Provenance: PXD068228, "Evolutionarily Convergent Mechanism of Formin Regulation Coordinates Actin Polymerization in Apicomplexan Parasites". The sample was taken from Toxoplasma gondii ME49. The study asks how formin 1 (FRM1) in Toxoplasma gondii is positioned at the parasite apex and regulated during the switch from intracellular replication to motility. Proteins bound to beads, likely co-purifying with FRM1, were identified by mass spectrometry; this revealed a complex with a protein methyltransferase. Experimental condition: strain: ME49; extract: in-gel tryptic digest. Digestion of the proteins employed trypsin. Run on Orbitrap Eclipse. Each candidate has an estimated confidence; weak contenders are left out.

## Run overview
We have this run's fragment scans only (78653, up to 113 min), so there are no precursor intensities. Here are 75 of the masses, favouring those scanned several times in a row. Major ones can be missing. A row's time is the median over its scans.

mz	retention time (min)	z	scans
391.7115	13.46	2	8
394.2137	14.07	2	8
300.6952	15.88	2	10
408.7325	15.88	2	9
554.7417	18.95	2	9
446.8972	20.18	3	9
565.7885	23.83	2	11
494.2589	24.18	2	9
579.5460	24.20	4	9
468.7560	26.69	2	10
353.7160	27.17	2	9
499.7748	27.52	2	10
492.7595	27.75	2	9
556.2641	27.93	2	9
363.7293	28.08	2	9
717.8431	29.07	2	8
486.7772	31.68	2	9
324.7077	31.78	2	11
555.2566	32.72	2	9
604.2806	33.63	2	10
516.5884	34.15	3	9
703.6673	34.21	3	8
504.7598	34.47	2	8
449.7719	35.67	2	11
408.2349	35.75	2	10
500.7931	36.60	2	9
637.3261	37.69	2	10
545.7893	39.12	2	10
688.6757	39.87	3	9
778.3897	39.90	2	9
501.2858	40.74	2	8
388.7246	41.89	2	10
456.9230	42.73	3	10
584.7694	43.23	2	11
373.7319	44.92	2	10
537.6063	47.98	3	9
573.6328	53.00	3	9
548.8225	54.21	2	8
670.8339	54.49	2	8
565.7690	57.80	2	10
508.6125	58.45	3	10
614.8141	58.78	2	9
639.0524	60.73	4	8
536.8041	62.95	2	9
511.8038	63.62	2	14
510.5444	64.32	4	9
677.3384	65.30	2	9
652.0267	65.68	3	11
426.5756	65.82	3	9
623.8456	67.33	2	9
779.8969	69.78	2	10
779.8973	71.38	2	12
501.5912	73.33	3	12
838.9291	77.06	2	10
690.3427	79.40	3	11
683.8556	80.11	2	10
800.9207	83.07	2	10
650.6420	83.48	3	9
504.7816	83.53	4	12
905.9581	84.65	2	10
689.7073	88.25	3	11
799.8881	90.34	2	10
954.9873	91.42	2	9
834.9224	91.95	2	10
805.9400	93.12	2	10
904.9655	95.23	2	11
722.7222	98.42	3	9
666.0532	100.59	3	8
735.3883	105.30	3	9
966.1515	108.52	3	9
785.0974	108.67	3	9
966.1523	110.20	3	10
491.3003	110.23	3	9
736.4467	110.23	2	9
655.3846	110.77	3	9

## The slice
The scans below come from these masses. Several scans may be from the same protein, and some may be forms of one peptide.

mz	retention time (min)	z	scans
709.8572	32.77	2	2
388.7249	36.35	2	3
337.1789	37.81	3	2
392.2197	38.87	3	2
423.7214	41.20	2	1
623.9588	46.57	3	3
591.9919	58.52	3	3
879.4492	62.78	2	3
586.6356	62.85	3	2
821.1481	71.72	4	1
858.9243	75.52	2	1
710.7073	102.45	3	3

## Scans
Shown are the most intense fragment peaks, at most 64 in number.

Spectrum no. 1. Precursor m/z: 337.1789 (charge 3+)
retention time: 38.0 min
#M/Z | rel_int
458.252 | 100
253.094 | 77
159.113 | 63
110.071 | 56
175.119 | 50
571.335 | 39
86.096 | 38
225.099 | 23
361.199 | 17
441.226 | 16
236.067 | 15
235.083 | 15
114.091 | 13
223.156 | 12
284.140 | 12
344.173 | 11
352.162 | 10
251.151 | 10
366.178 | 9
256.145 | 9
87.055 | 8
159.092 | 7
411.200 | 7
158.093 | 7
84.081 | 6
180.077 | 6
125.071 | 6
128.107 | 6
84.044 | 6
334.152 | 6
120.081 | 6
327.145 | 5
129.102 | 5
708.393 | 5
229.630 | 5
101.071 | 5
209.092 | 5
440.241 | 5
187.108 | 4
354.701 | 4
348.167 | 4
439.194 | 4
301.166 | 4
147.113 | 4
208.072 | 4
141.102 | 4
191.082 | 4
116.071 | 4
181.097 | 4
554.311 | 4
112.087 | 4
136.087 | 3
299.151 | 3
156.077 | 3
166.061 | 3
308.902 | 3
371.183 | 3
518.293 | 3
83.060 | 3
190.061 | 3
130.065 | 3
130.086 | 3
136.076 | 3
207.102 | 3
Sequences that fit:
#1 SVDHLPWR: 0.99
Peaks accounted for:
175.12  y1
361.20  y2
458.25  y3
229.63  y3++
571.34  y4
708.39  y5
354.70  y5++
187.11  b2
439.19  b4
158.09  y1-NH3
344.17  y2-NH3
440.24  y3-H2O
441.23  y3-NH3
554.31  y4-NH3
159.11  a2
411.20  a4
223.16  int. HL-CO
225.10  int. DH-CO
251.15  int. HL
253.09  int. DH
256.15  int. PW-CO
284.14  int. PW
352.16  int. VDH
366.18  int. DHL
86.10  Imm-L/I
110.07  Imm-H
112.09  Imm-R-NH3
159.09  Imm-W

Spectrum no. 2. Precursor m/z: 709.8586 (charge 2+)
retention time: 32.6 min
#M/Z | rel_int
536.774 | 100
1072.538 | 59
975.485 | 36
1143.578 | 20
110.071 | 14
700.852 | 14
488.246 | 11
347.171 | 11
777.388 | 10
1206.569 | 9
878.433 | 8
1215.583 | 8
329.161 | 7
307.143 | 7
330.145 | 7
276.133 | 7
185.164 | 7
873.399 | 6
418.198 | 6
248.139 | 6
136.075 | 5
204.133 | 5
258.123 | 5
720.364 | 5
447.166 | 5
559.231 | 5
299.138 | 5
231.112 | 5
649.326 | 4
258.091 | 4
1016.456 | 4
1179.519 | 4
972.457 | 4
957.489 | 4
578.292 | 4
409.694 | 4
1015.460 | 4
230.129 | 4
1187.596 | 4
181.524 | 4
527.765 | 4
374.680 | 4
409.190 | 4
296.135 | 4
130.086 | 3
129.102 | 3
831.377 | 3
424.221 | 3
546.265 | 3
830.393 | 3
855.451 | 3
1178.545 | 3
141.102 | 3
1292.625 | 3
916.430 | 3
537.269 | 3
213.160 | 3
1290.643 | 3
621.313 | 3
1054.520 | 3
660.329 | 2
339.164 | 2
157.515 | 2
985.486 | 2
Sequences that fit:
#1 QFAPPTGAATASGSR: 0.99
Peaks accounted for:
578.29  y6
649.33  y7
720.36  y8
777.39  y9
878.43  y10
975.49  y11
488.25  y11++
1072.54  y12
536.77  y12++
1143.58  y13
1290.64  y14
276.13  b2
347.17  b3
1054.52  y12-H2O
527.77  y12-H2O++
258.12  b2-H2O
329.16  b3-H2O
330.15  b3-NH3
248.14  a2
700.85  parent-H2O++
424.22  int. PPTGA

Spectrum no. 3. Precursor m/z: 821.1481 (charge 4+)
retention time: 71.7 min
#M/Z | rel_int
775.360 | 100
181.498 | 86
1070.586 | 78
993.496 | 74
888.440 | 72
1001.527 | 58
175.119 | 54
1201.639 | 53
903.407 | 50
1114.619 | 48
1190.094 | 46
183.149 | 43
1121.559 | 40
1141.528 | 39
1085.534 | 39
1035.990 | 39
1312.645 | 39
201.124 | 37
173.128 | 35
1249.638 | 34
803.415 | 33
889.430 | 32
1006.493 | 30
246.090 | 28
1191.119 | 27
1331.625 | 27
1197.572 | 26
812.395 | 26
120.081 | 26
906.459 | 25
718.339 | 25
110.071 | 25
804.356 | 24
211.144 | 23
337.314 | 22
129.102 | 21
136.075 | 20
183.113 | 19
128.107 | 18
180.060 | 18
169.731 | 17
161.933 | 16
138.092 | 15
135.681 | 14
Sequences that fit:
#1 VTSLM[Oxidation]HAM[Oxidation]PIVTNEEEEHSLLLGGEVEER: 0.90
Peaks accounted for:
175.12  y1
718.34  y6
775.36  y7
888.44  y8
1001.53  y9
1114.62  y10
1201.64  y11
1190.09  y21++
201.12  b2
903.41  b8
1197.57  b21++
183.11  b2-H2O
173.13  a2
183.15  int. PI-CO
211.14  int. PI
110.07  Imm-H

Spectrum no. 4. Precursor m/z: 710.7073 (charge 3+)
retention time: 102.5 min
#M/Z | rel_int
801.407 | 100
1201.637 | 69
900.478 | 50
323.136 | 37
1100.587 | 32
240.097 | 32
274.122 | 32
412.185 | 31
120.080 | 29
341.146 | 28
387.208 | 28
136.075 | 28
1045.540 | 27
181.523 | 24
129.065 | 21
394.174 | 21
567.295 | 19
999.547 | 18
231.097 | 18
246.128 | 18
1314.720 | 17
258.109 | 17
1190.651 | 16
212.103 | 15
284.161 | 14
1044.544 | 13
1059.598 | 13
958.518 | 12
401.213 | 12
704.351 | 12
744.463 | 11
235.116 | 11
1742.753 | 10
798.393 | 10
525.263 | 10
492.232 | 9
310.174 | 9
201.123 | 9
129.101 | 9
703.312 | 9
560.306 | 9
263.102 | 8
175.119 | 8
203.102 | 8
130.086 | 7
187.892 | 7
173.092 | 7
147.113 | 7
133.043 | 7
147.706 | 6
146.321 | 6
Sequences that fit:
#1 EQTALC[Carbamidomethyl]LITTVVPHWAYK: 0.99
Peaks accounted for:
147.11  y1
310.17  y2
567.30  y4
704.35  y5
801.41  y6
401.21  y6++
900.48  y7
999.55  y8
1100.59  y9
1201.64  y10
1314.72  y11
258.11  b2
703.31  b6
129.10  y1-H2O
130.09  y1-NH3
240.10  b2-H2O
341.15  b3-H2O
412.19  b4-H2O
525.26  b5-H2O
798.39  b7-H2O
173.09  int. TA
201.12  int. TV
203.10  int. TT
246.13  int. LC[Carbamidomethyl]-CO
274.12  int. LC[Carbamidomethyl]
387.21  int. LC[Carbamidomethyl]L
133.04  Imm-C(cam)
136.08  Imm-Y

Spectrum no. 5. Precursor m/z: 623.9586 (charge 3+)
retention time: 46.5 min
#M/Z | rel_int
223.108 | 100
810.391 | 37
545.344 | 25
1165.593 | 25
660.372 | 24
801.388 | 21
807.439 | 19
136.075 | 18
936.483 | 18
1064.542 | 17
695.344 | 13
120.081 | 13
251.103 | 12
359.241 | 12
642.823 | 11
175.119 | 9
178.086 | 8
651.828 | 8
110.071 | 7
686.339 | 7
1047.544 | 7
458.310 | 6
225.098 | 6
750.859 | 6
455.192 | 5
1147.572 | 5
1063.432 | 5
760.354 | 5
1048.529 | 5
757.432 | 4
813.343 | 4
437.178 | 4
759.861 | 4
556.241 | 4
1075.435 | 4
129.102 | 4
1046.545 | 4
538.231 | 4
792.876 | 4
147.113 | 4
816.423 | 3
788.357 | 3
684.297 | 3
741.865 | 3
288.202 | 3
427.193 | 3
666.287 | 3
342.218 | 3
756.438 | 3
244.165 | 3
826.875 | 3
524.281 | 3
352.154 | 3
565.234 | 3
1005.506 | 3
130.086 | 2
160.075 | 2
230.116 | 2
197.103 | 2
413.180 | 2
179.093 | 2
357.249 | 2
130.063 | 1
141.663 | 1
Sequences that fit:
#1 SYTESHTQEFDSVAIR: 0.99
Peaks accounted for:
175.12  y1
288.20  y2
359.24  y3
458.31  y4
545.34  y5
660.37  y6
807.44  y7
936.48  y8
1064.54  y9
1165.59  y10
651.83  y11++
695.34  y12++
759.86  y13++
810.39  y14++
251.10  b2
352.15  b3
1063.43  b9
342.22  y3-NH3
1046.55  y9-H2O
1147.57  y10-H2O
642.82  y11-H2O++
686.34  y12-H2O++
750.86  y13-H2O++
801.39  y14-H2O++
223.11  a2
197.10  int. SH-CO
225.10  int. SH
230.12  int. TQ
455.19  int. TESH
110.07  Imm-H
120.08  Imm-F
136.08  Imm-Y

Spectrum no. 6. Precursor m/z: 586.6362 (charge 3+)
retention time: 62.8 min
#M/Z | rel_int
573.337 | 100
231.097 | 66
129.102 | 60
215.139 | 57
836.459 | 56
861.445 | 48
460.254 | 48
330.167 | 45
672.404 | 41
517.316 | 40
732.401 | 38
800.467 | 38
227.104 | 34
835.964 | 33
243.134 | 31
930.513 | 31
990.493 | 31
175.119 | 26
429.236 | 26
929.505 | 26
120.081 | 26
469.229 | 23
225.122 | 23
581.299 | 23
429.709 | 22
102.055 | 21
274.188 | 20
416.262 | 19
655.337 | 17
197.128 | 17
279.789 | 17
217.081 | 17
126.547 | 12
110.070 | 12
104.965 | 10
Sequences that fit:
#1 TEVVPEIEESQTLQR: 0.99
Peaks accounted for:
175.12  y1
416.26  y3
517.32  y4
732.40  y6
861.45  y7
990.49  y8
231.10  b2
330.17  b3
429.24  b4
655.34  b6
469.23  int. PEIE
102.06  Imm-E

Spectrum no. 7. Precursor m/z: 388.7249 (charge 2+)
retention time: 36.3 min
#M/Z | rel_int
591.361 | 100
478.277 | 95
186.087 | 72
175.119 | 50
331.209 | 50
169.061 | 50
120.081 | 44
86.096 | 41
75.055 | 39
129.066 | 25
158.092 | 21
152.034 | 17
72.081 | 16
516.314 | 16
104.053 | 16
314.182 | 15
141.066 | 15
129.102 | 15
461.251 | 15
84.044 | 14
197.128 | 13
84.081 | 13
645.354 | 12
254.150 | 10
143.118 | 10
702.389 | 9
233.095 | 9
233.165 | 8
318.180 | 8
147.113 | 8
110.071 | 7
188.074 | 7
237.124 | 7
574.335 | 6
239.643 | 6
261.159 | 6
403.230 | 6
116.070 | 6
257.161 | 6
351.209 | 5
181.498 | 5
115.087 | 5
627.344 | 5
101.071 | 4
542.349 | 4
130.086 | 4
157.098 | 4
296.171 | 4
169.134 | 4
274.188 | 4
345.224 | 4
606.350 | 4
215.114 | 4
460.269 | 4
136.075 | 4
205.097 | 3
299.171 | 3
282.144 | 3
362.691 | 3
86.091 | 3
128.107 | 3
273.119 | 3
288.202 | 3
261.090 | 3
Sequences that fit:
#1 GQLFGVR: 0.99
Peaks accounted for:
175.12  y1
274.19  y2
331.21  y3
478.28  y4
239.64  y4++
591.36  y5
186.09  b2
299.17  b3
257.16  y2-NH3
314.18  y3-NH3
460.27  y4-H2O
461.25  y4-NH3
574.34  y5-NH3
702.39  y6-NH3
169.06  b2-NH3
282.14  b3-NH3
158.09  a2
129.10  int. GV-CO
157.10  int. GV
205.10  int. FG
233.17  int. LF-CO
261.16  int. LF
318.18  int. LFG
72.08  Imm-V
84.04  Imm-Q-NH3
86.10  Imm-L/I
101.07  Imm-Q
120.08  Imm-F

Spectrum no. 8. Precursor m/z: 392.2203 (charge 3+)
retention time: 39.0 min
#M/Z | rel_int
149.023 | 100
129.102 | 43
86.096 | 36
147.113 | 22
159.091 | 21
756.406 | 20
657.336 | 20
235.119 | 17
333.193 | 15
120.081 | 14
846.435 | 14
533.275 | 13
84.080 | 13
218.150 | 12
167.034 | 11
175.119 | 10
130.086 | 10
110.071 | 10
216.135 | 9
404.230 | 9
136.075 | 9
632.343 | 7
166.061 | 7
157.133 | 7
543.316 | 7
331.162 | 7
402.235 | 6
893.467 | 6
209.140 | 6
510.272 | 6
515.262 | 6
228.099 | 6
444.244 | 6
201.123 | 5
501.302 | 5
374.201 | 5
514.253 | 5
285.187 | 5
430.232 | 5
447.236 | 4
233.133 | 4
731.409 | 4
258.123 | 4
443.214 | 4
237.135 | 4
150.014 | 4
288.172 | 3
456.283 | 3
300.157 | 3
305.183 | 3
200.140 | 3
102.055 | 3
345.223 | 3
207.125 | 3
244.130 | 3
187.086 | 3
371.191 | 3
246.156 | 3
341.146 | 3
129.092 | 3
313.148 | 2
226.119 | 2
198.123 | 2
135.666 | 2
Sequences that fit:
#1 ISKDVVEAWK: 0.99
Peaks accounted for:
147.11  y1
333.19  y2
404.23  y3
533.28  y4
632.34  y5
731.41  y6
846.44  y7
201.12  b2
444.24  b4
543.32  b5
129.10  y1-H2O
130.09  y1-NH3
515.26  y4-H2O
300.16  int. VEA
313.15  int. SKD-H2O
331.16  int. SKD
430.23  int. SKDV
443.21  int. DVVE
84.08  Imm-K-NH3
86.10  Imm-L/I
102.06  Imm-E
159.09  Imm-W

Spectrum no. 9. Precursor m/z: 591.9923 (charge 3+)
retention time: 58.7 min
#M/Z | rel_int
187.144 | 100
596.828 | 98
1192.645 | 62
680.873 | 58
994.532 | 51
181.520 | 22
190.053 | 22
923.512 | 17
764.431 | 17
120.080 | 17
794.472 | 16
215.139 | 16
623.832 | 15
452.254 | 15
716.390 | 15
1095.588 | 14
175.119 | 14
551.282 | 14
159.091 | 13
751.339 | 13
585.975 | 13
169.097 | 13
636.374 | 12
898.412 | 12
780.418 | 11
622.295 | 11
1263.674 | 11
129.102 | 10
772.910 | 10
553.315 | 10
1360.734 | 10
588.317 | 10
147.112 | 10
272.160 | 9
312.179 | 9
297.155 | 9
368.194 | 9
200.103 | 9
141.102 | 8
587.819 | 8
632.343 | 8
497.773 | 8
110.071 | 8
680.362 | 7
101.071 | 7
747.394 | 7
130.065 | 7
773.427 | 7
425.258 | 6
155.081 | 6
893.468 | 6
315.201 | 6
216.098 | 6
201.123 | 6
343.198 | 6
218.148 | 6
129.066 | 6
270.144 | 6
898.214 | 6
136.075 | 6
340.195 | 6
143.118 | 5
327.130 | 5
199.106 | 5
Sequences that fit:
#1 TLGAAPAPTAELQQLHR: 0.99
Peaks accounted for:
175.12  y1
312.18  y2
425.26  y3
553.32  y4
794.47  y6
923.51  y7
994.53  y8
497.77  y8++
1095.59  y9
1192.65  y10
596.83  y10++
1263.67  y11
632.34  y11++
1360.73  y12
680.87  y12++
716.39  y13++
215.14  b2
272.16  b3
343.20  b4
780.42  b9
587.82  y10-H2O++
588.32  y10-NH3++
623.83  y11-NH3++
187.14  a2
315.20  a4
129.07  int. GA
141.10  int. AP-CO
169.10  int. AP
199.11  int. PT
200.10  int. GAA
270.14  int. APT
297.16  int. GAAP
101.07  Imm-Q
110.07  Imm-H

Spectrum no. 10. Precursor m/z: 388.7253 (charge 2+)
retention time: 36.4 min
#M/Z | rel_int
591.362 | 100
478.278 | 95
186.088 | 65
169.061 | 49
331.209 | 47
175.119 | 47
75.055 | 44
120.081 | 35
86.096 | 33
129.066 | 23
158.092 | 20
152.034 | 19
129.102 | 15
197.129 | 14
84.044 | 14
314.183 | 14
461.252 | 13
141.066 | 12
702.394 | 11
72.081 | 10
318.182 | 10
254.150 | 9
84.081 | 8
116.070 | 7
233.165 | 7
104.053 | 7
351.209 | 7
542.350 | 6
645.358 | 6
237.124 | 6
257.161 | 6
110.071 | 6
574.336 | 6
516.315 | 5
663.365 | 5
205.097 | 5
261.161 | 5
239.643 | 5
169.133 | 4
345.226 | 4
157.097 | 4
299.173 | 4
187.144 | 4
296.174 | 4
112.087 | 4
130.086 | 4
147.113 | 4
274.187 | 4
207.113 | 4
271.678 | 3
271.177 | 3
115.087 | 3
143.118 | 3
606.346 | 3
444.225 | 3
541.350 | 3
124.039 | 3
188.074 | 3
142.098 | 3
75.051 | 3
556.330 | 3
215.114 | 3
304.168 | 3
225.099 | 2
The same precursor as scan 7 and at about the same time. The peaks in common include that scan's b2, b3, y1, y2, y3, y4, y4++ and y5.
Sequences that fit:
#1 GQLFGVR: 0.99
Peaks accounted for:
175.12  y1
274.19  y2
331.21  y3
478.28  y4
239.64  y4++
591.36  y5
186.09  b2
299.17  b3
257.16  y2-NH3
314.18  y3-NH3
461.25  y4-NH3
574.34  y5-NH3
702.39  y6-NH3
169.06  b2-NH3
158.09  a2
271.18  a3
129.10  int. GV-CO
157.10  int. GV
205.10  int. FG
233.17  int. LF-CO
261.16  int. LF
304.17  int. FGV
318.18  int. LFG
72.08  Imm-V
84.04  Imm-Q-NH3
86.10  Imm-L/I
112.09  Imm-R-NH3
120.08  Imm-F

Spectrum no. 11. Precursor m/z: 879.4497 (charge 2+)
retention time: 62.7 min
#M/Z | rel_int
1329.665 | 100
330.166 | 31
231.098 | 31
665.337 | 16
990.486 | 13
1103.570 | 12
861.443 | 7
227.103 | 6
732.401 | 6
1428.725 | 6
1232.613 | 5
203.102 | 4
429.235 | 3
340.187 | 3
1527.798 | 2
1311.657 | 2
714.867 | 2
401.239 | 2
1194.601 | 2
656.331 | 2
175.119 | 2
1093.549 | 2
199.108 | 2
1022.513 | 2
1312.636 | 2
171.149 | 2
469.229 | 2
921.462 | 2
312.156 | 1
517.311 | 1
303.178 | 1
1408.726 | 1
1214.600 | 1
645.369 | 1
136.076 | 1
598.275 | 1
The same neutral mass as scan 6, at another charge and at about the same time. Shared peaks include scan 6's b2, b3, b4, y1, y4, y6, y7 and y8.
Sequences that fit:
#1 TEVVPEIEESQTLQR: 0.99
Peaks accounted for:
175.12  y1
303.18  y2
517.31  y4
645.37  y5
732.40  y6
861.44  y7
990.49  y8
1103.57  y9
1232.61  y10
1329.67  y11
665.34  y11++
1428.73  y12
714.87  y12++
1527.80  y13
231.10  b2
330.17  b3
429.24  b4
1214.60  y10-H2O
1311.66  y11-H2O
1312.64  y11-NH3
656.33  y11-H2O++
312.16  b3-H2O
203.10  a2
401.24  a4
199.11  int. PE-CO
227.10  int. PE
340.19  int. PEI
469.23  int. PEIE
598.28  int. PEIEE

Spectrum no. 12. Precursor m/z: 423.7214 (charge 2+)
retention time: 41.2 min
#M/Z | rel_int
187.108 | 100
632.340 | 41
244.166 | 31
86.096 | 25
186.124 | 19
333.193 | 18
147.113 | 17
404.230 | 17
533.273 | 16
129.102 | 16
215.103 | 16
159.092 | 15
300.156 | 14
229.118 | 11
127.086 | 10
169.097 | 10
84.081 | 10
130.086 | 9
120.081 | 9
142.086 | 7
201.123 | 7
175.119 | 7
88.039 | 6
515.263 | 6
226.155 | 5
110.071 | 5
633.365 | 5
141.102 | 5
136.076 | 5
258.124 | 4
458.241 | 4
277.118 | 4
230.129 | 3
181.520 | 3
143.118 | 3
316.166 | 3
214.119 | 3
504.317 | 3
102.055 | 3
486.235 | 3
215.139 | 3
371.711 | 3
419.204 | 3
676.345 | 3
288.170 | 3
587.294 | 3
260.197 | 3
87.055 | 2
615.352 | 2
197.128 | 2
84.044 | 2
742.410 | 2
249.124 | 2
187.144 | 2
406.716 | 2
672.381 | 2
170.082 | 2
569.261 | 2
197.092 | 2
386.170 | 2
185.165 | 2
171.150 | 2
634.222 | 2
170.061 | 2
Against scan 8, the neutral mass is about 328.21 Da lighter. Shared peaks include that scan's y1, y2, y3, y4 and y5. Shifted by that mass: that scan's b5 to 215.10 (b2 here).
Sequences that fit:
#1 DVVEAWK: 0.99
Peaks accounted for:
147.11  y1
333.19  y2
404.23  y3
533.27  y4
632.34  y5
215.10  b2
129.10  y1-H2O
130.09  y1-NH3
316.17  y2-NH3
515.26  y4-H2O
197.09  b2-H2O
88.04  a1
187.11  a2
201.12  int. VE-CO
229.12  int. VE
230.13  int. AW-CO
258.12  int. AW
300.16  int. VEA
486.24  int. VEAW
84.04  Imm-E-H2O
84.08  Imm-K-NH3
102.06  Imm-E
159.09  Imm-W

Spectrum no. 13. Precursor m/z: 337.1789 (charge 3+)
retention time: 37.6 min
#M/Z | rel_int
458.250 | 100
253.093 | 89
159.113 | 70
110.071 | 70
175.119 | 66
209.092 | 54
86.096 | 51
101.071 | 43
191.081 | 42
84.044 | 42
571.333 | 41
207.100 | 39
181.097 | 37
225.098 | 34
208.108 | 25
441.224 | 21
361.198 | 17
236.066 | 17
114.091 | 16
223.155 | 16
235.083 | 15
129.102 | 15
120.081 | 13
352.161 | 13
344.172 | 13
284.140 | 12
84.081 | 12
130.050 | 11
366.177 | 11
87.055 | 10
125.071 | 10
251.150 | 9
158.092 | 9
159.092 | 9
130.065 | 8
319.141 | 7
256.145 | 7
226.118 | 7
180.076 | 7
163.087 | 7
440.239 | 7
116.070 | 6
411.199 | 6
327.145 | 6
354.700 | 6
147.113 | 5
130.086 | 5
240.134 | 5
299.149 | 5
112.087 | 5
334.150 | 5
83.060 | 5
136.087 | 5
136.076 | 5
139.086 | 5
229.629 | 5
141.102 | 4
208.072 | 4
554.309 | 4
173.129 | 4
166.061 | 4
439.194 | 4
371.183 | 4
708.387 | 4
The same precursor as scan 1 and at about the same time. The peaks in common include that scan's b4, y1, y2, y3, y3++, y4, y5 and y5++.
Sequences that fit:
#1 SVDHLPWR: 0.99
Peaks accounted for:
175.12  y1
361.20  y2
458.25  y3
229.63  y3++
571.33  y4
708.39  y5
354.70  y5++
439.19  b4
158.09  y1-NH3
344.17  y2-NH3
440.24  y3-H2O
441.22  y3-NH3
554.31  y4-NH3
159.11  a2
411.20  a4
223.16  int. HL-CO
225.10  int. DH-CO
251.15  int. HL
253.09  int. DH
256.15  int. PW-CO
284.14  int. PW
352.16  int. VDH
366.18  int. DHL
86.10  Imm-L/I
110.07  Imm-H
112.09  Imm-R-NH3
159.09  Imm-W

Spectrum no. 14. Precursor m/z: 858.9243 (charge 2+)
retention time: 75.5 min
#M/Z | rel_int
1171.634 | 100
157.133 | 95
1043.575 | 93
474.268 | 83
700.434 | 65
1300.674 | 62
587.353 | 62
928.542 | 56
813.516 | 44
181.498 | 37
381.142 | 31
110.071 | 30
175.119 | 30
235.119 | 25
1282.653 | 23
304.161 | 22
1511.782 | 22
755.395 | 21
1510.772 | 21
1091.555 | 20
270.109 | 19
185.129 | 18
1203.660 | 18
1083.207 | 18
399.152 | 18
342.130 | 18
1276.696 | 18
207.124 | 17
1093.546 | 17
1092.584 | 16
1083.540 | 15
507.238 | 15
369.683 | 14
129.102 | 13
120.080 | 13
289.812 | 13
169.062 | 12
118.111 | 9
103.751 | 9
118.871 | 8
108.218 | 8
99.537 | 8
Sequences that fit:
#1 EGTEEQDDILIAVER: 0.90
Peaks accounted for:
175.12  y1
304.16  y2
474.27  y4
587.35  y5
700.43  y6
813.52  y7
928.54  y8
1043.58  y9
1171.63  y10
1300.67  y11
1282.65  y11-H2O
169.06  b2-H2O
270.11  b3-H2O
399.15  b4-H2O
157.13  int. IA-CO
185.13  int. IA

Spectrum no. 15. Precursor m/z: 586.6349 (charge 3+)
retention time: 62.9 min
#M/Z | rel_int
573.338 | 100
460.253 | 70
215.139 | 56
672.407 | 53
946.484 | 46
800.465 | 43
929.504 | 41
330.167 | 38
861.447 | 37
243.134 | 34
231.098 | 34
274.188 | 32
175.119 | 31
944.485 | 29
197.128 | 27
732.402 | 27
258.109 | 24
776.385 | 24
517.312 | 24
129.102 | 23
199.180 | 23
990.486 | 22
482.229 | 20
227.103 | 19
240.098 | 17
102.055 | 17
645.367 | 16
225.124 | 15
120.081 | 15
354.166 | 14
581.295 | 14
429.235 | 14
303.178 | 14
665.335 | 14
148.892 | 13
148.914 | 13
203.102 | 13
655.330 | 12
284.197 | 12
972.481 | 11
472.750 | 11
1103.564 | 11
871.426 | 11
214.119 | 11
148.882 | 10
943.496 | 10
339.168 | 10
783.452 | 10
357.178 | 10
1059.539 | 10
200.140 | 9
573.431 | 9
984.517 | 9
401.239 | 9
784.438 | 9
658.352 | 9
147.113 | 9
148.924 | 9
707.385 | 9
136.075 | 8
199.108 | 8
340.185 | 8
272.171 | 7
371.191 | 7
Same neutral mass as scan 11, in a different charge state and at about the same time. The peaks in common include that scan's y2, y4, y5, y6, y7, y8, y9 and y11++.
Sequences that fit:
#1 TEVVPEIEESQTLQR: 0.99
Peaks accounted for:
175.12  y1
303.18  y2
517.31  y4
645.37  y5
732.40  y6
861.45  y7
990.49  y8
1103.56  y9
665.34  y11++
231.10  b2
330.17  b3
429.24  b4
655.33  b6
972.48  y8-H2O
203.10  a2
401.24  a4
340.19  int. PEI
102.06  Imm-E

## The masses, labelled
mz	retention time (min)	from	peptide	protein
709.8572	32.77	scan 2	QFAPPTGAATASGSR	Cleft lip and palate transmembrane protein 1 (Clptm1) protein (S8GDU1)
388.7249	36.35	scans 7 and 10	GQLFGVR	Cleft lip and palate transmembrane protein 1 (Clptm1) protein (S8GDU1)
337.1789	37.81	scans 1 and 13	SVDHLPWR	Cleft lip and palate transmembrane protein 1 (Clptm1) protein (S8GDU1)
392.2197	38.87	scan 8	ISKDVVEAWK	Cleft lip and palate transmembrane protein 1 (Clptm1) protein (S8GDU1)
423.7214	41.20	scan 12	DVVEAWK	Cleft lip and palate transmembrane protein 1 (Clptm1) protein (S8GDU1)
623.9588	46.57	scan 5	SYTESHTQEFDSVAIR	Cleft lip and palate transmembrane protein 1 (Clptm1) protein (S8GDU1)
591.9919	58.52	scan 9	TLGAAPAPTAELQQLHR	Cleft lip and palate transmembrane protein 1 (Clptm1) protein (S8GDU1)
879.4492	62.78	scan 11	TEVVPEIEESQTLQR	Cleft lip and palate transmembrane protein 1 (Clptm1) protein (S8GDU1)
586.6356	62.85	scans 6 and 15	TEVVPEIEESQTLQR	Cleft lip and palate transmembrane protein 1 (Clptm1) protein (S8GDU1)
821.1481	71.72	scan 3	VTSLM[Oxidation]HAM[Oxidation]PIVTNEEEEHSLLLGGEVEER	Cleft lip and palate transmembrane protein 1 (Clptm1) protein (S8GDU1)
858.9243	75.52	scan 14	EGTEEQDDILIAVER	Cleft lip and palate transmembrane protein 1 (Clptm1) protein (S8GDU1)
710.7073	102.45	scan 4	EQTALC[Carbamidomethyl]LITTVVPHWAYK	Cleft lip and palate transmembrane protein 1 (Clptm1) protein (S8GDU1)

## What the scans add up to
- Scans 1, 2, 3, 4, 5, 6, 7, 8, 9, 10, 11, 12, 13, 14 and 15: 11 peptides of Cleft lip and palate transmembrane protein 1 (Clptm1) protein (TGME49_205240, S8GDU1). These scans cover residues 139-153, 185-206, 216-225, 277-294, 305-348, 582-597, 655-662 and 715-731 of its 794 residues.